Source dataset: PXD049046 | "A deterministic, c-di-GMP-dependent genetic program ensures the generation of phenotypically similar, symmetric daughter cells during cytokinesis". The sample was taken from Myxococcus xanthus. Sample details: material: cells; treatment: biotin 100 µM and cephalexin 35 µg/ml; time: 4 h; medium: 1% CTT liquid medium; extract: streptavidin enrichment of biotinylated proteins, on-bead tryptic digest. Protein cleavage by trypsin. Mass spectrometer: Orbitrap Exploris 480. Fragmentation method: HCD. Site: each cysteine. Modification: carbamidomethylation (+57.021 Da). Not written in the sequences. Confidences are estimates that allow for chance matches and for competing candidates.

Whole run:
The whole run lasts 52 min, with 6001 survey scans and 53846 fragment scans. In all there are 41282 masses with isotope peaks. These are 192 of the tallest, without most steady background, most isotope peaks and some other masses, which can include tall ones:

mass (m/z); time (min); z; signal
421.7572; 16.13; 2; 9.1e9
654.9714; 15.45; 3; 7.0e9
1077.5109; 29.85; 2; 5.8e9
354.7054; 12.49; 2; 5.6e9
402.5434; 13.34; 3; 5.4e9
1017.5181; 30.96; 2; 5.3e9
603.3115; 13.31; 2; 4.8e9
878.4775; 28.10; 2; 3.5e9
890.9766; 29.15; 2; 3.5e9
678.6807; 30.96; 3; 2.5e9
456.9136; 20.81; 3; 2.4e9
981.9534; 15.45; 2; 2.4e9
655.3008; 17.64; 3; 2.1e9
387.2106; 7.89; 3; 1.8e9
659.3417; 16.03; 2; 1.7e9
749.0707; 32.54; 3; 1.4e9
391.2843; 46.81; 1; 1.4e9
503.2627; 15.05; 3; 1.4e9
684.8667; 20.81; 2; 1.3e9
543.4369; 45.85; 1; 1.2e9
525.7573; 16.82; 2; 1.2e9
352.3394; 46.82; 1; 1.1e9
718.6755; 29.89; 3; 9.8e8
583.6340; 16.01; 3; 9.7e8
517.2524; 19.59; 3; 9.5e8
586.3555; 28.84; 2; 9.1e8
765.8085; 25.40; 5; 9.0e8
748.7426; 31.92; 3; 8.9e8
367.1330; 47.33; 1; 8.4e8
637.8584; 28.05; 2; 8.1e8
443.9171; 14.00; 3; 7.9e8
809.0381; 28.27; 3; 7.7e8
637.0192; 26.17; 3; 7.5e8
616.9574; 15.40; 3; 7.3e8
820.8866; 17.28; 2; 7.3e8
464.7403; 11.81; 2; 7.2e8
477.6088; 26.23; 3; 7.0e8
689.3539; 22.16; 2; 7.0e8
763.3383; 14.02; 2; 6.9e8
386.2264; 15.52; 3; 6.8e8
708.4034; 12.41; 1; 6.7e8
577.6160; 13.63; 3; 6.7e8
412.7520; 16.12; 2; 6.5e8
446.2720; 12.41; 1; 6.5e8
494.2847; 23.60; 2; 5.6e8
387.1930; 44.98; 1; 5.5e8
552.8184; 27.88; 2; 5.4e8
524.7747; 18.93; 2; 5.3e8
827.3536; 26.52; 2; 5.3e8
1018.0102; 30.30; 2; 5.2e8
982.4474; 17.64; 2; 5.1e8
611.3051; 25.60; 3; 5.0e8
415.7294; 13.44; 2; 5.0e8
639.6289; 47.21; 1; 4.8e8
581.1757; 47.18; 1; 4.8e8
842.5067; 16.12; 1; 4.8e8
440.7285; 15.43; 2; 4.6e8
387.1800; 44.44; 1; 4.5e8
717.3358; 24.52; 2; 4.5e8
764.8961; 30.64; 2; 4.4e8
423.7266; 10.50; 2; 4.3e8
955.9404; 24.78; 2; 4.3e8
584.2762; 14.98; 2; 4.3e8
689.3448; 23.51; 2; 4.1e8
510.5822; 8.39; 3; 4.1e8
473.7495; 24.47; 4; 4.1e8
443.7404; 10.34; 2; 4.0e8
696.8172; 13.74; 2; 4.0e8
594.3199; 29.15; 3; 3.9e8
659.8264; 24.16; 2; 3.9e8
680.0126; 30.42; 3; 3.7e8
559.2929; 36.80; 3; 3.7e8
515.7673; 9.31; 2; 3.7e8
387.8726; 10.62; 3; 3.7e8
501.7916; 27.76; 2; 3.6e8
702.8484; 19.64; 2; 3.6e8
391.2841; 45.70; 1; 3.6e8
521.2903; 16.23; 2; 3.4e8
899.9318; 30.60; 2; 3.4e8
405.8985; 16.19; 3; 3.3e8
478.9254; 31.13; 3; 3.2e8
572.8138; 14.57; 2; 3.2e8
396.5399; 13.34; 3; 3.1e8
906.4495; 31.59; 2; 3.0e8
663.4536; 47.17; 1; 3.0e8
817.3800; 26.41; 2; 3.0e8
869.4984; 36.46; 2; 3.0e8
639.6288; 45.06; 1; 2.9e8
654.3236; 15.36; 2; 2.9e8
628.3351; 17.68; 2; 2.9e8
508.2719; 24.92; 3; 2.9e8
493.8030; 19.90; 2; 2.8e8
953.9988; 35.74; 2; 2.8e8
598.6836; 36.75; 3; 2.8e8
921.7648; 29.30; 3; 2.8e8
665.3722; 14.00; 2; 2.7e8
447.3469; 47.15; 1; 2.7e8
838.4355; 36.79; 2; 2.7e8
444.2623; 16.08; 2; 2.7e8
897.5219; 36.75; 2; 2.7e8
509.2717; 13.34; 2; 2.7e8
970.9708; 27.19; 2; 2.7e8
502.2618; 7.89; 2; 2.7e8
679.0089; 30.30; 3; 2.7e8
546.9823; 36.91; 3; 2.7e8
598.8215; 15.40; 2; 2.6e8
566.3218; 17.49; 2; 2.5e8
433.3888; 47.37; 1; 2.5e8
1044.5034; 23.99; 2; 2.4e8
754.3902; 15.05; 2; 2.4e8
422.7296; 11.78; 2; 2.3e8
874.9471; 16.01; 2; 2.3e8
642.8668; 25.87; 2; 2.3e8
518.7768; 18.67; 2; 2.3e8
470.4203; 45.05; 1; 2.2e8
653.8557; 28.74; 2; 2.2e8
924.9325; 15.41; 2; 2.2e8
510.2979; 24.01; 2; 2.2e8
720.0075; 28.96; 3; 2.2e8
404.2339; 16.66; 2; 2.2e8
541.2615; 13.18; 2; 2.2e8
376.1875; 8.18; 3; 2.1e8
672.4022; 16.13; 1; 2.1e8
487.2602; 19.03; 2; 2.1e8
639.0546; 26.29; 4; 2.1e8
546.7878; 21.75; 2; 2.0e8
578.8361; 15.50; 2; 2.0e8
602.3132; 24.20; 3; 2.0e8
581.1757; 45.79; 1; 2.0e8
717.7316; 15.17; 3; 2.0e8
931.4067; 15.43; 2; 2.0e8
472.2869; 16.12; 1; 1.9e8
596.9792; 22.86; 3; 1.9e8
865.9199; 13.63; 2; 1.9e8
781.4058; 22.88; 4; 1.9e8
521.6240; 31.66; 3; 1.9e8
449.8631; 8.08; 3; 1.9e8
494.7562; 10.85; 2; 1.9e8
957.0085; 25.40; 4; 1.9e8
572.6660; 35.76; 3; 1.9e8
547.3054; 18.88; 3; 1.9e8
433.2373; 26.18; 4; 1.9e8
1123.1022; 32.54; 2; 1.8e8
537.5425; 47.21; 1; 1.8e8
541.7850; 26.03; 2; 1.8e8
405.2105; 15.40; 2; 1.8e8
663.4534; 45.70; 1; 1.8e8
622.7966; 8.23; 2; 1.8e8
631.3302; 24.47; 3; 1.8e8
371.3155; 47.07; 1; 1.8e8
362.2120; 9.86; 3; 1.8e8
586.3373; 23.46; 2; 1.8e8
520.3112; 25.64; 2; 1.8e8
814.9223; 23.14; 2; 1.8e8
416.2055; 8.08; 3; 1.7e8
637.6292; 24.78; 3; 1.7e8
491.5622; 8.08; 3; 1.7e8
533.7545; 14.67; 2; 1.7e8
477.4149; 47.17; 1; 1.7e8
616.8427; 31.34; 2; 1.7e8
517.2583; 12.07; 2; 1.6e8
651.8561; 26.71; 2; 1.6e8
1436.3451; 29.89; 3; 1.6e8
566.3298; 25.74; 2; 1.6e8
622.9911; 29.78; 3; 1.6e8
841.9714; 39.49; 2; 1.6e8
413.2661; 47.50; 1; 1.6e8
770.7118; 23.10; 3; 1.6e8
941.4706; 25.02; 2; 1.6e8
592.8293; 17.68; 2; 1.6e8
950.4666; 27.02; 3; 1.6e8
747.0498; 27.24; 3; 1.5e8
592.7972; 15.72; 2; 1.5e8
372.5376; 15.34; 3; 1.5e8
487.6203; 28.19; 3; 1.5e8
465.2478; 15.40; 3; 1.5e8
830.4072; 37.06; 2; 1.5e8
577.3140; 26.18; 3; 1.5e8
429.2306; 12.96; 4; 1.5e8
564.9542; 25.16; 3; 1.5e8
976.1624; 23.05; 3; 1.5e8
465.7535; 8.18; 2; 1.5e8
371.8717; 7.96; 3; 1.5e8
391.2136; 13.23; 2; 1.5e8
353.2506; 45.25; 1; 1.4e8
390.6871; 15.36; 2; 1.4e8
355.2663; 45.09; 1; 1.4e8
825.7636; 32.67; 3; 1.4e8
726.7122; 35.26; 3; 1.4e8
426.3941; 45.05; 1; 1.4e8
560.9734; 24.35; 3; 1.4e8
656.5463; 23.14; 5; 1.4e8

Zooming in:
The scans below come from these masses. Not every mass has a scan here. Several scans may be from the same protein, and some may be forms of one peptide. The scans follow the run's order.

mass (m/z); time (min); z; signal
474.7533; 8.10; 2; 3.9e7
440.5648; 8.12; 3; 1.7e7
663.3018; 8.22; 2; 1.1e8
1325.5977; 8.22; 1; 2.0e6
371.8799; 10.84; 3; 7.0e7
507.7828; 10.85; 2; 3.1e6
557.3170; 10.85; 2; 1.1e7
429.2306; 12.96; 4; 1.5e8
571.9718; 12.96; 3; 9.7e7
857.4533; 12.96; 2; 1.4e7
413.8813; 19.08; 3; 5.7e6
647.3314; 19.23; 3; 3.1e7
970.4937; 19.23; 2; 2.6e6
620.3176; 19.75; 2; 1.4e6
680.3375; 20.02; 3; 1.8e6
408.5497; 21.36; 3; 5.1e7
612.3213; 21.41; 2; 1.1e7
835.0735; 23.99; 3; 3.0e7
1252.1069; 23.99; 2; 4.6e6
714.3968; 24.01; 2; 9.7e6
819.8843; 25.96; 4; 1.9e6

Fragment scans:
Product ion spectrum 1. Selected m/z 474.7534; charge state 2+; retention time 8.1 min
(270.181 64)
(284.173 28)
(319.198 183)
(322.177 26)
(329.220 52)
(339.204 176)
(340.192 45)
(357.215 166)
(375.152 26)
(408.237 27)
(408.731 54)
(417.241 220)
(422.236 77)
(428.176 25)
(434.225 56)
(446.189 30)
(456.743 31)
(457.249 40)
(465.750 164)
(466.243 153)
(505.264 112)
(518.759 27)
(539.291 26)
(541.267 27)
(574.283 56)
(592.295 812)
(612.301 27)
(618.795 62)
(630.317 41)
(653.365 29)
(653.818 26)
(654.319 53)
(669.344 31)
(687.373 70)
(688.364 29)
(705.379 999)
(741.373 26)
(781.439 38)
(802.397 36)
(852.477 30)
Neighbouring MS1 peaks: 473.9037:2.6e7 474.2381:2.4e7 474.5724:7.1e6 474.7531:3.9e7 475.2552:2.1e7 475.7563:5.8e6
Top hit: DKLSADTAK
Chance of being right: 99%
From: Chaperone protein DnaK (dnaK, Q1D7I0)
Fragment assignments:
319.198,y3
329.220,a3
339.204,b3-H2O
357.215,b3
375.152,internal SADT
408.237,y8-H2O²⁺
408.731,y8-NH3²⁺
417.241,y8²⁺
434.225,y4
465.750,precursor-H2O²⁺
466.243,precursor-NH3²⁺
505.264,y5
574.283,y6-H2O
592.295,y6
612.301,b6-H2O
630.317,b6
687.373,y7-H2O
705.379,y7
802.397,b8

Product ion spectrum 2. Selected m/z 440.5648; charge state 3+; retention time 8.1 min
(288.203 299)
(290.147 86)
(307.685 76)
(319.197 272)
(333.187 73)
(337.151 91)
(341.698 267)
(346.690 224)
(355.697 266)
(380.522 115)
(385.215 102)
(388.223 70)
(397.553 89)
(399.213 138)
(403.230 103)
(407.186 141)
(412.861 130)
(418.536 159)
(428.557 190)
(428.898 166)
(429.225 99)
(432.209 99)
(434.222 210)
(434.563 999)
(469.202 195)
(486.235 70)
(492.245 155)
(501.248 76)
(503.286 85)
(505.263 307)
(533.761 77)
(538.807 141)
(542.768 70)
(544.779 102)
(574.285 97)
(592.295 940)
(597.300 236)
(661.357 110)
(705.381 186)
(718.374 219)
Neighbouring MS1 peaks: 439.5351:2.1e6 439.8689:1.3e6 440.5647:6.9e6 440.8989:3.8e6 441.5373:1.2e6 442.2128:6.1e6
Compared with scan 1, the neutral mass is about 371.18 Da heavier. Shared peaks include that scan's y3, y4, y5, y6 and y7.
Top hit: ENKDKLSADTAK
Chance of being right: 99%
From: Chaperone protein DnaK (dnaK, Q1D7I0)
Fragment assignments:
319.197,y3
355.697,b6-H2O²⁺
397.553,y11³⁺
399.213,b7-H2O²⁺
434.222,y4
434.563,precursor-H2O³⁺
469.202,b4-H2O
492.245,b9-H2O²⁺
501.248,b9²⁺
505.263,y5
538.807,y10²⁺
542.768,b10-H2O²⁺
574.285,y6-H2O
592.295,y6
597.300,b5-H2O
705.381,y7

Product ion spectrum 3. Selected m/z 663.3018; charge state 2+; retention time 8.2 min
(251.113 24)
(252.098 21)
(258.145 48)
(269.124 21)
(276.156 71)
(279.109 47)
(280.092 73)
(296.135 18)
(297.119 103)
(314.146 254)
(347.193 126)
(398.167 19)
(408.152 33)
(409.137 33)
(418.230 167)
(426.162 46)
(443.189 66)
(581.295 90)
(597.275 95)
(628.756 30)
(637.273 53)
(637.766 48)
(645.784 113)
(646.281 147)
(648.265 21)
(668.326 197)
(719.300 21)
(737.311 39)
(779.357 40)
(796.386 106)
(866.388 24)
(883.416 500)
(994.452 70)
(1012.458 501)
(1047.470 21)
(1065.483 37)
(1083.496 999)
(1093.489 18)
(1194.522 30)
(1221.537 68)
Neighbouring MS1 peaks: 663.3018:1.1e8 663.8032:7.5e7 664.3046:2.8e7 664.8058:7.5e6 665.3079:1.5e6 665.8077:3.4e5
Top hit: NQAESQSYAAEK
Chance of being right: 99%
From: Chaperone protein DnaK (dnaK, Q1D7I0)
Fragment assignments:
258.145,y2-H2O
276.156,y2
296.135,b3-H2O
297.119,b3-NH3
314.146,b3
347.193,y3
418.230,y4
426.162,b4-NH3
443.189,b4
581.295,y5
597.275,y11-H2O²⁺
668.326,y6
779.357,y7-NH3
796.386,y7
866.388,y8-NH3
883.416,y8
994.452,y9-H2O
1012.458,y9
1065.483,y10-H2O
1083.496,y10
1194.522,y11-NH3

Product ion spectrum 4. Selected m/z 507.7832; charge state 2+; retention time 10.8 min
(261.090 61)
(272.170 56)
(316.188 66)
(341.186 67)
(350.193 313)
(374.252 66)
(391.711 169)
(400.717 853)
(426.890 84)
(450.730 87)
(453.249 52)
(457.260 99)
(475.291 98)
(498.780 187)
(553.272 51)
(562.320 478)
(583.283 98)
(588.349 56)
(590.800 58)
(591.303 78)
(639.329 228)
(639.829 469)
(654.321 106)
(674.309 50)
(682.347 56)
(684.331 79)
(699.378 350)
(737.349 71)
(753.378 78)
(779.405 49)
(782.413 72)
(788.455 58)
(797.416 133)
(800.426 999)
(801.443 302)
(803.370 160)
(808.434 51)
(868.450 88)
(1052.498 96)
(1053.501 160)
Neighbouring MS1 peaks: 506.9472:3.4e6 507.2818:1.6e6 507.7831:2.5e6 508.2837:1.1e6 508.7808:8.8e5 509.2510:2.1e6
Top hit: TITHSSGLAK
Chance of being right: 99%
From: Chaperone protein DnaK (dnaK, Q1D7I0)
Fragment assignments:
316.188,b3
341.186,y7-H2O²⁺
350.193,y7²⁺
391.711,y8-H2O²⁺
400.717,y8²⁺
453.249,b4
457.260,y9²⁺
475.291,y5
498.780,precursor-H2O²⁺
562.320,y6
682.347,y7-NH3
684.331,b7
699.378,y7
779.405,b8-H2O
782.413,y8-H2O
797.416,b8
800.426,y8
868.450,b9

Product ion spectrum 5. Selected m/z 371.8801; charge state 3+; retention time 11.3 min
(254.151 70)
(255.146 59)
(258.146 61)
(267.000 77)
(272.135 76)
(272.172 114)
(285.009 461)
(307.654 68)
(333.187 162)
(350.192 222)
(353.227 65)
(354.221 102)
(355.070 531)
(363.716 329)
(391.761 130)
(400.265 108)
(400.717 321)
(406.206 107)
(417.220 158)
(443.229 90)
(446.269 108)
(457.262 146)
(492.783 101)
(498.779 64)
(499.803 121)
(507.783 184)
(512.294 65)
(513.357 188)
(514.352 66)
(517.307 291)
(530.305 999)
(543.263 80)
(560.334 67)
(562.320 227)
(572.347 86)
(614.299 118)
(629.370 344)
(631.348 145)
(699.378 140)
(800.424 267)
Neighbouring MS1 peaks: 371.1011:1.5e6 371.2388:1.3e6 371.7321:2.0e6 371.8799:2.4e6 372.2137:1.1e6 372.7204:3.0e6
Against scan 4, the neutral mass is about 99.07 Da heavier. The two peak together, so the shorter may have broken off the longer in the ion source. Recurring here: scan 4's y6, y7, y7²⁺, y8, y8²⁺ and y9²⁺.
Top hit: VTITHSSGLAK
Chance of being right: 99%
From: Chaperone protein DnaK (dnaK, Q1D7I0)
Fragment assignments:
258.146,internal SGL
350.192,y7²⁺
400.717,y8²⁺
457.262,y9²⁺
498.779,y10-H2O²⁺
507.783,y10²⁺
562.320,y6
699.378,y7
800.424,y8

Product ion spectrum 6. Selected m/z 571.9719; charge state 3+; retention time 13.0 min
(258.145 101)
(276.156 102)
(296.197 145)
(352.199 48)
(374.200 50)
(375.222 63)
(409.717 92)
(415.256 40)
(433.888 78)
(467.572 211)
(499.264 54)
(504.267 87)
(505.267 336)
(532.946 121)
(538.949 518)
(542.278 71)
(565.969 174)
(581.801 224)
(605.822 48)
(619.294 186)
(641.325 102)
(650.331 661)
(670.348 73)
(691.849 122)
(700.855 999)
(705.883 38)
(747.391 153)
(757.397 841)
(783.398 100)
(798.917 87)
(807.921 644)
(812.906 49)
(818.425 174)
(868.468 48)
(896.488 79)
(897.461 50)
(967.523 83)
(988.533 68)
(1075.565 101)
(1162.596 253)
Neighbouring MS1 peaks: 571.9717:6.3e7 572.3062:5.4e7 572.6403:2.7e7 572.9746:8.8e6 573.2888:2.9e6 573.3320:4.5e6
Compared with scan 5, this peptide measures about 600.28 Da heavier. Moved by the same mass, divided by the ion's charge: that scan's y6 to 1162.596 (y11 here), y7²⁺ to 650.331 (y12²⁺ here), y8²⁺ to 700.855 (y13²⁺ here), y9²⁺ to 757.397 (y14²⁺ here), y10²⁺ to 807.921 (y15²⁺ here).
Top hit: VTITHSSGLAKDEVEK
Chance of being right: 99%
From: Chaperone protein DnaK (dnaK, Q1D7I0)
Fragment assignments:
258.145,y2-H2O
276.156,y2
296.197,b3-H2O
352.199,internal ITH
374.200,y6²⁺
375.222,y3
409.717,y7²⁺
415.256,b4
467.572,y13³⁺
504.267,y4
505.267,y14³⁺
538.949,y15³⁺
565.969,precursor-H2O³⁺
581.801,y11²⁺
605.822,b12²⁺
619.294,y5
641.325,y12-H2O²⁺
650.331,y12²⁺
670.348,b13²⁺
691.849,y13-H2O²⁺
700.855,y13²⁺
747.391,y6
757.397,y14²⁺
783.398,b8
798.917,y15-H2O²⁺
807.921,y15²⁺
818.425,y7
896.488,b9
967.523,b10
988.533,y9
1075.565,y10
1162.596,y11

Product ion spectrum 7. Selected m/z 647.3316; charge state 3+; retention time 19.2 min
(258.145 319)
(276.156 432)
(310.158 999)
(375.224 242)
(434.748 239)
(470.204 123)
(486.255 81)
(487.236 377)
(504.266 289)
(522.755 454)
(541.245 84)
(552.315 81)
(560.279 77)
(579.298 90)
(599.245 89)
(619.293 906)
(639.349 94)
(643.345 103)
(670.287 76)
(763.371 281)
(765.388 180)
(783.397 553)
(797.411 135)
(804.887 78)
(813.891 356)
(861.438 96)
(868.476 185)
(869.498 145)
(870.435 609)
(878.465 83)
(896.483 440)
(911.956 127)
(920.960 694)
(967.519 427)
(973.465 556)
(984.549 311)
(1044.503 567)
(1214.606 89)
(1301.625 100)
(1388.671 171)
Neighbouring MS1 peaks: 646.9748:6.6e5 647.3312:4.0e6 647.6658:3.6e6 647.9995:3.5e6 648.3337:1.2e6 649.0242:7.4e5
Against scan 6, this peptide measures about 226.08 Da heavier. The peaks in common include that scan's b8, b9, b10, y2, y3, y4 and y5. Moved by the same mass, divided by the ion's charge: scan 6's y6 to 973.465, y6²⁺ to 487.236, y7 to 1044.503, y7²⁺ to 522.755, y9 to 1214.606.
Top hit: VTITHSSGLAK[Biotin]DEVEK
Chance of being right: 90%
From: Chaperone protein DnaK (dnaK, Q1D7I0)
Fragment assignments:
258.145,y2-H2O
276.156,y2
375.224,y3
470.204,internal K[Biotin]D
486.255,y4-H2O
487.236,y6²⁺
504.266,y4
522.755,y7²⁺
541.245,internal AK[Biotin]D
552.315,b5
579.298,y8²⁺
599.245,internal K[Biotin]DE
619.293,y5
639.349,b6
670.287,internal AK[Biotin]DE
763.371,y12²⁺
765.388,b8-H2O
783.397,b8
804.887,y13-H2O²⁺
813.891,y13²⁺
861.438,y14-H2O²⁺
870.435,y14²⁺
878.465,b9-H2O
896.483,b9
911.956,y15-H2O²⁺
920.960,y15²⁺
967.519,b10
973.465,y6
1044.503,y7
1214.606,y9
1388.671,y11

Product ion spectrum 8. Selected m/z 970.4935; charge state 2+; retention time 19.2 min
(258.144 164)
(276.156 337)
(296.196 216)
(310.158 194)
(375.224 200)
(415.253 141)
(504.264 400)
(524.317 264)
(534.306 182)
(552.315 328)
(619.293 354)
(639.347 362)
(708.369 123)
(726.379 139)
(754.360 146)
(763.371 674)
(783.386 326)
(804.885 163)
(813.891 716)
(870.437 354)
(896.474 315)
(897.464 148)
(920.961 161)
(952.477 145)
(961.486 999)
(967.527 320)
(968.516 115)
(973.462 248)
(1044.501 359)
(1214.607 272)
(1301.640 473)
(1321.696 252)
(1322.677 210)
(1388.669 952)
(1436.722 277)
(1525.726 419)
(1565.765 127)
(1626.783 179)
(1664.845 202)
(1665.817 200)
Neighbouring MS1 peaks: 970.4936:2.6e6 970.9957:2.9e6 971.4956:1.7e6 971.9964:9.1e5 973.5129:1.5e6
Same neutral mass as scan 7, at another charge and at about the same time. Shared peaks include that scan's y6, y7, y9, y11, y12²⁺, y13²⁺, y14²⁺ and y15²⁺.
Top hit: VTITHSSGLAK[Biotin]DEVEK
Chance of being right: 90%
From: Chaperone protein DnaK (dnaK, Q1D7I0)
Fragment assignments:
258.144,y2-H2O
276.156,y2
296.196,b3-H2O
375.224,y3
415.253,b4
504.264,y4
524.317,a5
534.306,b5-H2O
552.315,b5
619.293,y5
639.347,b6
708.369,b7-H2O
726.379,b7
754.360,y12-H2O²⁺
763.371,y12²⁺
804.885,y13-H2O²⁺
813.891,y13²⁺
870.437,y14²⁺
896.474,b9
920.961,y15²⁺
961.486,precursor-H2O²⁺
967.527,b10
973.462,y6
1044.501,y7
1214.607,y9
1301.640,y10
1321.696,b11
1388.669,y11
1436.722,b12
1525.726,y12
1565.765,b13
1626.783,y13
1664.845,b14

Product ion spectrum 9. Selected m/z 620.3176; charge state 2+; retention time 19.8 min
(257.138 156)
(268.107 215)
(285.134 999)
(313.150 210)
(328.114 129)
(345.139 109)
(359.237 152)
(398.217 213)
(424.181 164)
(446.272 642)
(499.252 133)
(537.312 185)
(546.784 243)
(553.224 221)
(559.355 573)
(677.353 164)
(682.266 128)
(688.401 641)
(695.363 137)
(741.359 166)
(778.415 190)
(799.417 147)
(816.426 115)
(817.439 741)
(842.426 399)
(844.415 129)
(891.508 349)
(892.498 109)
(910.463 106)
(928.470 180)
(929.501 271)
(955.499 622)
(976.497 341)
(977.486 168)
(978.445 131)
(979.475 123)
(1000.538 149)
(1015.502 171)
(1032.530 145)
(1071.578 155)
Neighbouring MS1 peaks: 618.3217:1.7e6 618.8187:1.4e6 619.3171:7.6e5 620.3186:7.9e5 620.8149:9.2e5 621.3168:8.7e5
Top hit: FHLTGM[Oxidation]PPAPR
Chance of being right: 99%
From: Chaperone protein DnaK (dnaK, Q1D7I0)
Fragment assignments:
257.138,a2
285.134,b2
398.217,b3
537.312,y5
546.784,y10²⁺
741.359,y7
778.415,y8-CH4SO
842.426,y8
891.508,y9-CH4SO
955.499,y9

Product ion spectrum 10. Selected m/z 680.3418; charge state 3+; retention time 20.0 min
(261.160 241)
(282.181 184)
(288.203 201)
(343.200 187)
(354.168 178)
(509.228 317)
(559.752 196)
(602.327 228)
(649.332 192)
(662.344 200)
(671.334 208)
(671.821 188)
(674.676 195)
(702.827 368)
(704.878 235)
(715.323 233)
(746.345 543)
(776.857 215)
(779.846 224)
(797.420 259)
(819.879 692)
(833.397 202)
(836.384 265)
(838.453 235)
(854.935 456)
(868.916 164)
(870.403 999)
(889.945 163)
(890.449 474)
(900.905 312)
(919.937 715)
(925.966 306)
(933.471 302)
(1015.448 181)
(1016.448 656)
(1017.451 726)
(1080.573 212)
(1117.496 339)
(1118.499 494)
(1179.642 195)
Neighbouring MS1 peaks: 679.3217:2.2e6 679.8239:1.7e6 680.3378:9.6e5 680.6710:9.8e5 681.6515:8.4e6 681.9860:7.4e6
Top hit: STAADGQTQVEIHVLQGER
Chance of being right: 99%
From: Chaperone protein DnaK (dnaK, Q1D7I0)
Fragment assignments:
602.327,y5
674.676,precursor-NH3³⁺
704.878,y12²⁺
797.420,y14²⁺
838.453,y7
854.935,y15²⁺
890.449,y16²⁺
925.966,y17²⁺
1080.573,y9
1179.642,y10

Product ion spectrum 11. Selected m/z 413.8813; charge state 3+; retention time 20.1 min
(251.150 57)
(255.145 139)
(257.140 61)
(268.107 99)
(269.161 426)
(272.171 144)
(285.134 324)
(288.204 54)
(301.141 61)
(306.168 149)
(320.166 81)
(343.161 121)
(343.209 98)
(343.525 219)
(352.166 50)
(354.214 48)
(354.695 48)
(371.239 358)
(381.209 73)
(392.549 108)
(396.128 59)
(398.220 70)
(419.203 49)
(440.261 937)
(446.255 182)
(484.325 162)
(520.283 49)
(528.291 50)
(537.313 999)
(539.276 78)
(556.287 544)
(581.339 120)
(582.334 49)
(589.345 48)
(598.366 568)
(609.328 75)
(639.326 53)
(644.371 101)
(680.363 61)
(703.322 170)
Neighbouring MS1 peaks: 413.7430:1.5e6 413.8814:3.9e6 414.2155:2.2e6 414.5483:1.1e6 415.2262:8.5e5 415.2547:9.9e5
Same neutral mass as scan 9, in a different charge state and at about the same time. The peaks in common include that scan's b2, b3 and y5.
Top hit: FHLTGM[Oxidation]PPAPR
Chance of being right: 99%
From: Chaperone protein DnaK (dnaK, Q1D7I0)
Fragment assignments:
251.150,internal HL
255.145,y2-NH3
257.140,a2
269.161,y5²⁺
272.171,y2
285.134,b2
343.161,b6-H2O²⁺
343.209,y3
352.166,b6²⁺
392.549,precursor-CH4SO³⁺
398.220,b3
440.261,y4
520.283,y5-NH3
528.291,a5
537.313,y5
556.287,b5
639.326,b6-CH4SO
703.322,b6

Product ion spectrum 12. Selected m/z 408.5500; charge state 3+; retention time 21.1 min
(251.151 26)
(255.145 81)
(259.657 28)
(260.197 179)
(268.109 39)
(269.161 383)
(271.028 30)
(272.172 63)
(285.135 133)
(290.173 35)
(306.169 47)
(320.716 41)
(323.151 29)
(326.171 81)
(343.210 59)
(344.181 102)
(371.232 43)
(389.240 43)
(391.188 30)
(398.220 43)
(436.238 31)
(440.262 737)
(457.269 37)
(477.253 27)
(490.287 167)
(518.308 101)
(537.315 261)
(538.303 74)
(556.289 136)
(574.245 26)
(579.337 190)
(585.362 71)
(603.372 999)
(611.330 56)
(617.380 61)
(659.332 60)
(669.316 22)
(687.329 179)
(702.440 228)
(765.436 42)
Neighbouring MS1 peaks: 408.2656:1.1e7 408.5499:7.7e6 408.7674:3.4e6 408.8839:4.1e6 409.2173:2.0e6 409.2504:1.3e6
Compared with scan 9, the neutral mass is about 15.99 Da lighter. The peaks in common include that scan's b2, b3 and y5.
Top hit: FHLTGMPPAPR
Chance of being right: 99%
From: Chaperone protein DnaK (dnaK, Q1D7I0)
Fragment assignments:
251.151,internal HL
255.145,y2-NH3
269.161,y5²⁺
272.172,y2
285.135,b2
326.171,y6-NH3²⁺
343.210,y3
398.220,b3
440.262,y4
537.315,y5
556.289,b5
659.332,a6
669.316,b6-H2O
687.329,b6

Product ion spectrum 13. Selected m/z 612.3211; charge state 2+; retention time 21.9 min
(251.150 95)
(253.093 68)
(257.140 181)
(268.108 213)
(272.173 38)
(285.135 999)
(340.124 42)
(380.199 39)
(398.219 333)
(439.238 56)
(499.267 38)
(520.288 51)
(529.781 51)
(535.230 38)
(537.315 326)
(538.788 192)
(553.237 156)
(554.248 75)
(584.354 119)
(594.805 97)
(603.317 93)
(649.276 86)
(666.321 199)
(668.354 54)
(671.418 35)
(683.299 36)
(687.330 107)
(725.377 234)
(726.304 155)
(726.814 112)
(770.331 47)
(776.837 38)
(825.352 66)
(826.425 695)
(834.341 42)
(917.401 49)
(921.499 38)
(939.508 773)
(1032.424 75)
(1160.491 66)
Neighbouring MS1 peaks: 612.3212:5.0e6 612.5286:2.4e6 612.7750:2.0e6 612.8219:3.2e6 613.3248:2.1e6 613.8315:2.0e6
Same neutral mass as scan 12, at another charge. The peaks in common include scan 12's b2, b3, b6, y2 and y5.
Top hit: FHLTGMPPAPR
Chance of being right: 99%
From: Chaperone protein DnaK (dnaK, Q1D7I0)
Fragment assignments:
251.150,internal HL
257.140,a2
272.173,y2
285.135,b2
398.219,b3
499.267,b4
520.288,y5-NH3
529.781,y10-H2O²⁺
537.315,y5
538.788,y10²⁺
603.317,precursor-H2O²⁺
668.354,y6
687.330,b6
725.377,y7
826.425,y8
921.499,y9-H2O
939.508,y9
Another precursor seems to contribute: DHSVNLLDTPGHQDFSEDTYR, 4+, precursor 612.28. Ions: b2 253.093, b3 340.124, b5 553.237, b6 666.321, y5 683.299, y6 770.331, y7 917.401, y8 1032.424, y9 1160.491

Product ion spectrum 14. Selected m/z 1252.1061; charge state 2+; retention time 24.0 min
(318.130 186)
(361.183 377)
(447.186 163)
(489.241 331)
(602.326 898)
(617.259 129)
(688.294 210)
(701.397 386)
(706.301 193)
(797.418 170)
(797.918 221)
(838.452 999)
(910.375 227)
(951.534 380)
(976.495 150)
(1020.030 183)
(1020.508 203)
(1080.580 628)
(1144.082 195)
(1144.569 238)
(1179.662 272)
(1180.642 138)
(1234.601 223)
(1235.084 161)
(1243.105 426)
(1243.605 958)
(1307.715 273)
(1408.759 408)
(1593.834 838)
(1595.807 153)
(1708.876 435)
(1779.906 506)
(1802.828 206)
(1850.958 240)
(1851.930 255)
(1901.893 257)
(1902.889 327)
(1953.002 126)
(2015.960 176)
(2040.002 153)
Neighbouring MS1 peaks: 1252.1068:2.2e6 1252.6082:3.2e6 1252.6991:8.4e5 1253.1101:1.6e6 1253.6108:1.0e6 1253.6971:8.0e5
Compared with scan 10, this peptide measures about 464.19 Da heavier. Shared peaks include scan 10's y5, y7, y9, y10 and y14²⁺.
Top hit: SETFSTAADGQTQVEIHVLQGER
Chance of being right: 99%
From: Chaperone protein DnaK (dnaK, Q1D7I0)
Fragment assignments:
318.130,b3
361.183,y3
447.186,b4-H2O
489.241,y4
602.326,y5
701.397,y6
706.301,b7-H2O
797.418,y14²⁺
797.918,y14²⁺ iso1
838.452,y7
910.375,b9
951.534,y8
976.495,y18²⁺
1020.030,y19²⁺
1080.580,y9
1144.082,y21²⁺
1179.662,y10
1243.105,precursor-H2O²⁺
1243.605,precursor-NH3²⁺
1307.715,y11
1408.759,y12
1593.834,y14
1708.876,y15
1779.906,y16
1802.828,b17
1850.958,y17
1901.893,b18
1902.889,b18 iso1

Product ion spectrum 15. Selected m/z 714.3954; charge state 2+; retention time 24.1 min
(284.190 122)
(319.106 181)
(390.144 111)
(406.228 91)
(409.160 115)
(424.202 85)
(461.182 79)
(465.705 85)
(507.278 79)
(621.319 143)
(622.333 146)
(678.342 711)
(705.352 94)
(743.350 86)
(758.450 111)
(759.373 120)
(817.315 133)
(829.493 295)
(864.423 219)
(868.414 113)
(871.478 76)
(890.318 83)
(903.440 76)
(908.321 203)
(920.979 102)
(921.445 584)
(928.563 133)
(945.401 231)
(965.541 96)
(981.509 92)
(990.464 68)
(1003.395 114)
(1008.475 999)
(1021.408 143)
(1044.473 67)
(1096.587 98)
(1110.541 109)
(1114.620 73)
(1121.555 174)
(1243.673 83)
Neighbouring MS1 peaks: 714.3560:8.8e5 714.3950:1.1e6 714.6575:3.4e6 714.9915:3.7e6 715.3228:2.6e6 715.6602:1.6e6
Top hit: ALEDAVAELNKVR
Chance of being right: 45%
Alternatives: ALEDAVAEINKVR (prob. 45%)
From: Chaperone protein DnaK (dnaK, Q1D7I0)
Fragment assignments (first sequence):
622.333,y11²⁺
758.450,y6
829.493,y7
928.563,y8
1114.620,y10
1243.673,y11

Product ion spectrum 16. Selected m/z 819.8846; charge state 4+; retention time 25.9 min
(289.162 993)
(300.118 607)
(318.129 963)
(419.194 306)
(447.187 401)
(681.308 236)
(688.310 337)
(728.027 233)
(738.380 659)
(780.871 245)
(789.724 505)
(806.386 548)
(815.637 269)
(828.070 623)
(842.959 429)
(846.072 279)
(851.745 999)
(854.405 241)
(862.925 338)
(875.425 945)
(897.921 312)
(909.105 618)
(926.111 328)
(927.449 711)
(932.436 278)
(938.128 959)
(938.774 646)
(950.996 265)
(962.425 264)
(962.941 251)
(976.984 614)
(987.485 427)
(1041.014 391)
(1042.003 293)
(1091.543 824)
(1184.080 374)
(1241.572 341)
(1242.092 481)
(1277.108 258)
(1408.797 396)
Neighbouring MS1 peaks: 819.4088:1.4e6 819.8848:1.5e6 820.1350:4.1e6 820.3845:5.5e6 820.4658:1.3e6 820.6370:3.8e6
Top hit: SETFSTAADGQTQVEIHVLQGEREMAGDNR
Chance of being right: 99%
From: Chaperone protein DnaK (dnaK, Q1D7I0)
Fragment assignments:
289.162,y2
300.118,b3-H2O
318.129,b3
447.187,b4-H2O
728.027,y19³⁺
789.724,y21³⁺
806.386,y14²⁺
815.637,precursor-NH3⁴⁺
828.070,y22³⁺
851.745,y23³⁺
854.405,y15-NH3²⁺
862.925,y15²⁺
875.425,y24³⁺
909.105,y25³⁺
927.449,y16²⁺
976.984,y17²⁺
1041.014,y18²⁺
1091.543,y19²⁺
1184.080,y21²⁺
1277.108,y23²⁺

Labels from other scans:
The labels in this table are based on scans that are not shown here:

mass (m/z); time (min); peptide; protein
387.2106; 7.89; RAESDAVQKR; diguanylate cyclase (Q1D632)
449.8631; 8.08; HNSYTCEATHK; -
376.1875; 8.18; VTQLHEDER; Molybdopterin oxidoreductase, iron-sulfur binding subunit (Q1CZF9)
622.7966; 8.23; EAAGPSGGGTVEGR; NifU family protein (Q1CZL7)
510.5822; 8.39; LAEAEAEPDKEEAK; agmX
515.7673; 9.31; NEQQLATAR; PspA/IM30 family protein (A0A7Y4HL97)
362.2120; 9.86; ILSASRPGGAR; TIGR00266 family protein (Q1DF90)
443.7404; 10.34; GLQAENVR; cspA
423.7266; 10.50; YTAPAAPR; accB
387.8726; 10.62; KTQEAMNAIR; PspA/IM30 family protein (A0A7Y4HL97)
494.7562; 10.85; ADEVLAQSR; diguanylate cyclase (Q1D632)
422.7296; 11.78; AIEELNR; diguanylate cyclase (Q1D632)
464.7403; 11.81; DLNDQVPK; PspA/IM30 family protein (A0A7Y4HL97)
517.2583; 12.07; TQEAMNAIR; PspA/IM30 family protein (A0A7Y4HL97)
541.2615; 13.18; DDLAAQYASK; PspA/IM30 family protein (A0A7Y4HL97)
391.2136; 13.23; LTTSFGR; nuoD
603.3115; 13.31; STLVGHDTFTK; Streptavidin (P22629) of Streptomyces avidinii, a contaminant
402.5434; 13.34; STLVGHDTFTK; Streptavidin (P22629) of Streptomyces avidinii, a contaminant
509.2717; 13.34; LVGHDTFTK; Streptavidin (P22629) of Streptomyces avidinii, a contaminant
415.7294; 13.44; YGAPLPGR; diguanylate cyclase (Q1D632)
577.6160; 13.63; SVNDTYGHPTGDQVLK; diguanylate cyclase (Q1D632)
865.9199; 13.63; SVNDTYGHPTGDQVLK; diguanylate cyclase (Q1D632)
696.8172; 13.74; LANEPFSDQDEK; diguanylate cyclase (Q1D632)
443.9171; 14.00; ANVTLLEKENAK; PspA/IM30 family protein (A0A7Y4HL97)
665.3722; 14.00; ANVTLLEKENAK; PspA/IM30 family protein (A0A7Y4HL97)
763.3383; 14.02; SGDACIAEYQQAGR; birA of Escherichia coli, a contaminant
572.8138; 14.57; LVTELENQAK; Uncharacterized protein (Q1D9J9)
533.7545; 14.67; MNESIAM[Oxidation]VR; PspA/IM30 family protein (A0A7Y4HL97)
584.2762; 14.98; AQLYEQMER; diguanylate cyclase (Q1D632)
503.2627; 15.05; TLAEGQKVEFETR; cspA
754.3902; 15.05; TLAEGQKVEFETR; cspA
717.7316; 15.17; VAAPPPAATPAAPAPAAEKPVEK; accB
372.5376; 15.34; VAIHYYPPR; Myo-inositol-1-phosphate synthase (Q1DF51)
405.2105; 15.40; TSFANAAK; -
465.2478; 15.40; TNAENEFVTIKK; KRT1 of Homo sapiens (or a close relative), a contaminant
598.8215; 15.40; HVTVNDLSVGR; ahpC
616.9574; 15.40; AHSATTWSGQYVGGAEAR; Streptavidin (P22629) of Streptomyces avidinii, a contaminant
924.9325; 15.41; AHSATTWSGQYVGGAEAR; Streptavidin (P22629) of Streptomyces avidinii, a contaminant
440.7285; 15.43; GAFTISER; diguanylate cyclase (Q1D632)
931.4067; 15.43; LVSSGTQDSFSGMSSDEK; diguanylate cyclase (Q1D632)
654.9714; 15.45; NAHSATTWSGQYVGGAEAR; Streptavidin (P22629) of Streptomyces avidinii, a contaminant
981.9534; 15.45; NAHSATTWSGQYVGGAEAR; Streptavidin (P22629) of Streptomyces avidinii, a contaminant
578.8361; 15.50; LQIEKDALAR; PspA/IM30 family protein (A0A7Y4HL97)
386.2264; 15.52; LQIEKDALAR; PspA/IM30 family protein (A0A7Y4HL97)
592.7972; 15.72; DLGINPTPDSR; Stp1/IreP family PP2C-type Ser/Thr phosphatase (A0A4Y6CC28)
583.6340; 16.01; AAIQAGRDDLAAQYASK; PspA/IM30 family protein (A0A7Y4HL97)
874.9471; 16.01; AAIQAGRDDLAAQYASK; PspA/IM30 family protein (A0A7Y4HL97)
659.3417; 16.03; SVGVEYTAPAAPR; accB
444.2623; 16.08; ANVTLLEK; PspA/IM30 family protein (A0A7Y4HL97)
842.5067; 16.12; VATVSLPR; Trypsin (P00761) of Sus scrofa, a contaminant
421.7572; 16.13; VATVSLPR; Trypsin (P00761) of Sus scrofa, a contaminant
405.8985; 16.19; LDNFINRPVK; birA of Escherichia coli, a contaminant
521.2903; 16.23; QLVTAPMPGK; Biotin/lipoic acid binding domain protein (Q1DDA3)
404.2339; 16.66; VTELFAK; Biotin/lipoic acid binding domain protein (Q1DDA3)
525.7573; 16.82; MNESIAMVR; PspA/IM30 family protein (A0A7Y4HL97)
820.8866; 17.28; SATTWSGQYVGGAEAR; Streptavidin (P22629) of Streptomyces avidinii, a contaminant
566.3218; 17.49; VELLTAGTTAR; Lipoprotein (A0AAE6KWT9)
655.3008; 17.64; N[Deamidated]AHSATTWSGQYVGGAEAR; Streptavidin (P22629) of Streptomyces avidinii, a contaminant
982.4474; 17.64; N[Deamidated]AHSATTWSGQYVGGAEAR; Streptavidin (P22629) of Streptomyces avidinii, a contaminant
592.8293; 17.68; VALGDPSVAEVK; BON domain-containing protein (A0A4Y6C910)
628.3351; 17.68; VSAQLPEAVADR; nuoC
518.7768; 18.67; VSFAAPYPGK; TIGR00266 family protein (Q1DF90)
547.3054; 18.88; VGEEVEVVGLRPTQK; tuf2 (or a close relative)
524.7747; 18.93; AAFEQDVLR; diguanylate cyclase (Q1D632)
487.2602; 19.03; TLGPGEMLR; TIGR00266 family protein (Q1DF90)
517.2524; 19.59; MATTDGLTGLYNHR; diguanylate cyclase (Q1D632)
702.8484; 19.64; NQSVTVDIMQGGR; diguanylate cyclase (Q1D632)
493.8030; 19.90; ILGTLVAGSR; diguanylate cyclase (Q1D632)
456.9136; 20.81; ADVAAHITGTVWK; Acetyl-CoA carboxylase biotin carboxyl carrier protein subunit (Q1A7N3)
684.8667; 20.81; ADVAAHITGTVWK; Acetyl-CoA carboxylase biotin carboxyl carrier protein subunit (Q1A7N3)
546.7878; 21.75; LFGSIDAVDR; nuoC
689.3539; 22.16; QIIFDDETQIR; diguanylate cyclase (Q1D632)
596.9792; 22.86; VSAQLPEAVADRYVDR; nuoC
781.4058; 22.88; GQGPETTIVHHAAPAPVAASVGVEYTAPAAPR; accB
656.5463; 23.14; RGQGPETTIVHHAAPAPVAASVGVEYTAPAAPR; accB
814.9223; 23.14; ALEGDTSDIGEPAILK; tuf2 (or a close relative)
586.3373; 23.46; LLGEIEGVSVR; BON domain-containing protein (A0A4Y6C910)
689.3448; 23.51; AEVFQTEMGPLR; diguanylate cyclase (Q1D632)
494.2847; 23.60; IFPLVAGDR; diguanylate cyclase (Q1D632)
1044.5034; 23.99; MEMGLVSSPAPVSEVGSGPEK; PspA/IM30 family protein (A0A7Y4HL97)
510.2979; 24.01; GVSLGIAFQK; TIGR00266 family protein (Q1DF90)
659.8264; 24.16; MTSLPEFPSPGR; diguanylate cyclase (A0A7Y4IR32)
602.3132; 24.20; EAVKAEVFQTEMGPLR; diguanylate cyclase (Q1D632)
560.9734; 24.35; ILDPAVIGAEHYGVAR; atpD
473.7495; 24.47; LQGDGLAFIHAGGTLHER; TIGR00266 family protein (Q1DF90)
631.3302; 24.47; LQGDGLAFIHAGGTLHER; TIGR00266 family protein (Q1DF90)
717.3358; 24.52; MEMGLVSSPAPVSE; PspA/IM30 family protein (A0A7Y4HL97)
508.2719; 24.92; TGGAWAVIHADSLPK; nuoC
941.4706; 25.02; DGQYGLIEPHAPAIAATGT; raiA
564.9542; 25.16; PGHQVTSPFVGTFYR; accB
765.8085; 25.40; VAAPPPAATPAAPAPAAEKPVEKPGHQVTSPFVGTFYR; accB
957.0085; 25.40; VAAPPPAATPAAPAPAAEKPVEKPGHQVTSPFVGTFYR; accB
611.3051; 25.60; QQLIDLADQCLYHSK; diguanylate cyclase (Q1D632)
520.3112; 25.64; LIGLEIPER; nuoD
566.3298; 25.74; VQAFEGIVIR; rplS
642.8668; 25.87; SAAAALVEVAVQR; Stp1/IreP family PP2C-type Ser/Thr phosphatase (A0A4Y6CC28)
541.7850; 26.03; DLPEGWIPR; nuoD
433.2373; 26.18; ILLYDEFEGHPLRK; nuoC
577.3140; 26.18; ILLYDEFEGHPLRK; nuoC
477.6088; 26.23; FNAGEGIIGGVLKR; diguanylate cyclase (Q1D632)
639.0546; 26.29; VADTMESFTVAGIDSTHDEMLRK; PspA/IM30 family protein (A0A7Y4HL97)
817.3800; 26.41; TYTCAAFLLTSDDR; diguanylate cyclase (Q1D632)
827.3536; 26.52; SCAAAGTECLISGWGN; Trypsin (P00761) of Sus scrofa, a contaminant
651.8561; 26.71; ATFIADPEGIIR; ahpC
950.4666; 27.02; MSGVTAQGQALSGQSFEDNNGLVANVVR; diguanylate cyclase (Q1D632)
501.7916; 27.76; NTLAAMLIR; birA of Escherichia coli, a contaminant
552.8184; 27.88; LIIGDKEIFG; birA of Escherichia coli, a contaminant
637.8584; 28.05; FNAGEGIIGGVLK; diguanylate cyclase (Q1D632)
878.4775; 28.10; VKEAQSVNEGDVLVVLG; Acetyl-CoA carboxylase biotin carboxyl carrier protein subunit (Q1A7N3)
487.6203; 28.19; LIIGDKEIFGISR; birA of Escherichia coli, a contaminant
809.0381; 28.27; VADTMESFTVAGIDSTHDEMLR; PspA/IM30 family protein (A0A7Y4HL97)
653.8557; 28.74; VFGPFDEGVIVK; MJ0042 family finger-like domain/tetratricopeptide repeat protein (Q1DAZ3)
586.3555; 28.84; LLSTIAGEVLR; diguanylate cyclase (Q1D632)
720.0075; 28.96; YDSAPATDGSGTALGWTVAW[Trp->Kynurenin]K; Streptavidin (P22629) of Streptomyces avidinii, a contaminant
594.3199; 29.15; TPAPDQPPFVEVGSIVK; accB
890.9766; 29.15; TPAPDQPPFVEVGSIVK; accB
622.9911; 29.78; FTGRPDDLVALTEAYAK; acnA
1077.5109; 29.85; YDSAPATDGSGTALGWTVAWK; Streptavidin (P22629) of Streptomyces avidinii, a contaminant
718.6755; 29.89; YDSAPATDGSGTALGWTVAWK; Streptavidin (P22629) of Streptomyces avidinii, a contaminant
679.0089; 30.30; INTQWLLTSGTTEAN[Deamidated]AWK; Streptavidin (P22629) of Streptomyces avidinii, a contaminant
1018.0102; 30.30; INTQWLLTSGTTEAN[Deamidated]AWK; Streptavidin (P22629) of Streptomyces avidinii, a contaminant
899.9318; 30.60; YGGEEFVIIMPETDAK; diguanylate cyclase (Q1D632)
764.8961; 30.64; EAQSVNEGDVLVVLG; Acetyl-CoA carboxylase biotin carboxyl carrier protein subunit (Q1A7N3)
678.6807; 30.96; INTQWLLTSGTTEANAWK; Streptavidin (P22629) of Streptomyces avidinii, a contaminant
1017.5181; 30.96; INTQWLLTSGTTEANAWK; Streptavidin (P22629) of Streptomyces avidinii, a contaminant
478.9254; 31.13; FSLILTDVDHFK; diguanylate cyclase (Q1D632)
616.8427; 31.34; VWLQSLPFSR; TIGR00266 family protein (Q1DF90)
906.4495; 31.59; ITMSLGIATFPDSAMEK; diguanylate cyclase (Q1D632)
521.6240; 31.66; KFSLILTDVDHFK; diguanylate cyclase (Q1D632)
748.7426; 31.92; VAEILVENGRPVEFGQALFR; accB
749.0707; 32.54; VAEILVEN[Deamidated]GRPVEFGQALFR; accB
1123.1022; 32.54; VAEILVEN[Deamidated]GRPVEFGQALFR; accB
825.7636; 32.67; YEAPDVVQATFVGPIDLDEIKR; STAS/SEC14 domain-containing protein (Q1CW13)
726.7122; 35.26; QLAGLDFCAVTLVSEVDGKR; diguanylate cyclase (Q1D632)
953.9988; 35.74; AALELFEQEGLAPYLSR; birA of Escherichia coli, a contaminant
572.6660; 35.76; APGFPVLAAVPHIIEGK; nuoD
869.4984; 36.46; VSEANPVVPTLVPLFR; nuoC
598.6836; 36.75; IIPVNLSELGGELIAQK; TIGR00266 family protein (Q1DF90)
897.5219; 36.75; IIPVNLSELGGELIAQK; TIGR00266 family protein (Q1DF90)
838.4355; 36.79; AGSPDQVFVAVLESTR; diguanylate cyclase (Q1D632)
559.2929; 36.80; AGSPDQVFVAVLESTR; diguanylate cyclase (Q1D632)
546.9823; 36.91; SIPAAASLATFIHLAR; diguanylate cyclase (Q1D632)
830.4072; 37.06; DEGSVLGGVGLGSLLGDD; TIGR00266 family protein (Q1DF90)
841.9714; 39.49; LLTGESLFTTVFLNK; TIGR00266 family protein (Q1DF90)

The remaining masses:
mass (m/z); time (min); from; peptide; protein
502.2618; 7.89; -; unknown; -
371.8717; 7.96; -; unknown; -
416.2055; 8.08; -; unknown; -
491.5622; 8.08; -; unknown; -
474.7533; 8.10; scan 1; DKLSADTAK; dnaK
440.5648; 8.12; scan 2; ENKDKLSADTAK; dnaK
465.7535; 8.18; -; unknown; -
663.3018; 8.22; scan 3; NQAESQSYAAEK; dnaK
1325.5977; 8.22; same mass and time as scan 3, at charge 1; NQAESQSYAAEK; dnaK
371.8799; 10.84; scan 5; VTITHSSGLAK; dnaK
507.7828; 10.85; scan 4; TITHSSGLAK; dnaK
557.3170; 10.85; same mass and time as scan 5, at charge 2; VTITHSSGLAK; dnaK
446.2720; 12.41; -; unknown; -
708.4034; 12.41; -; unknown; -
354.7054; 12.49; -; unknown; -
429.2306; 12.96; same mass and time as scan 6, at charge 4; VTITHSSGLAKDEVEK; dnaK
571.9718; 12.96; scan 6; VTITHSSGLAKDEVEK; dnaK
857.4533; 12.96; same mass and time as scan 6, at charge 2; VTITHSSGLAKDEVEK; dnaK
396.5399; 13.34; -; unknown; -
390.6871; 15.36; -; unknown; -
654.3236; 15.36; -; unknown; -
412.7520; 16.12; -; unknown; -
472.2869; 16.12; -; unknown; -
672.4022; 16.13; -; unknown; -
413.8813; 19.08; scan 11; FHLTGM[Oxidation]PPAPR; dnaK
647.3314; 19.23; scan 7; VTITHSSGLAK[Biotin]DEVEK; dnaK
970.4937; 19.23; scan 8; VTITHSSGLAK[Biotin]DEVEK; dnaK
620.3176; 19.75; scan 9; FHLTGM[Oxidation]PPAPR; dnaK
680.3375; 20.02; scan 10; STAADGQTQVEIHVLQGER; dnaK
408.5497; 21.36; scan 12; FHLTGMPPAPR; dnaK
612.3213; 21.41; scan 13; FHLTGMPPAPR; dnaK
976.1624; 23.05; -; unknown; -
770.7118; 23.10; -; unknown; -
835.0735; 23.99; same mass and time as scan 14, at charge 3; SETFSTAADGQTQVEIHVLQGER; dnaK
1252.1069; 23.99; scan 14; SETFSTAADGQTQVEIHVLQGER; dnaK
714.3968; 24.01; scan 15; ALEDAVAELNKVR (I or L uncertain); dnaK
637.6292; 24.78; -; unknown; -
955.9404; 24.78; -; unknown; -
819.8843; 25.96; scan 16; SETFSTAADGQTQVEIHVLQGEREMAGDNR; dnaK
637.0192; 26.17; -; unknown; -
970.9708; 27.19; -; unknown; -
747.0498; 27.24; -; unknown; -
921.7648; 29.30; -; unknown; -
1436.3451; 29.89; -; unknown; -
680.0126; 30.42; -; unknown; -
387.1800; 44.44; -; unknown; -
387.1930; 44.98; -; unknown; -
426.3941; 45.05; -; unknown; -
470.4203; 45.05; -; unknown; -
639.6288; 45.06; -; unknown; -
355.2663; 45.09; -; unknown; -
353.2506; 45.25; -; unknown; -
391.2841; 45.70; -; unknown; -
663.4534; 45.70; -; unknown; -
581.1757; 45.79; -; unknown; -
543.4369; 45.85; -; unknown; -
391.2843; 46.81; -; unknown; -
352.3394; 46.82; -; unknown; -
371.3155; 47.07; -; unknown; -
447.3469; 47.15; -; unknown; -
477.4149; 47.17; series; probably a PEG-type polymer or detergent, in a series 44.026 Da apart in neutral mass; -
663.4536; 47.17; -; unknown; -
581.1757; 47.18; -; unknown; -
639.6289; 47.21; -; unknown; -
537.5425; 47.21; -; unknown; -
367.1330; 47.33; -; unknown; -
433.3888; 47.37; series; probably a PEG-type polymer or detergent, in a series 44.026 Da apart in neutral mass; -
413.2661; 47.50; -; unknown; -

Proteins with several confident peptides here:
- Scans 1, 2, 3, 4, 5, 6, 7, 8, 9, 10, 11, 12, 13, 14, 15 and 16: 11 peptides of Chaperone protein DnaK (dnaK, Q1D7I0). These scans cover residues 416-445, 450-460, 492-507, 530-541 and 545-569 of its 636 residues.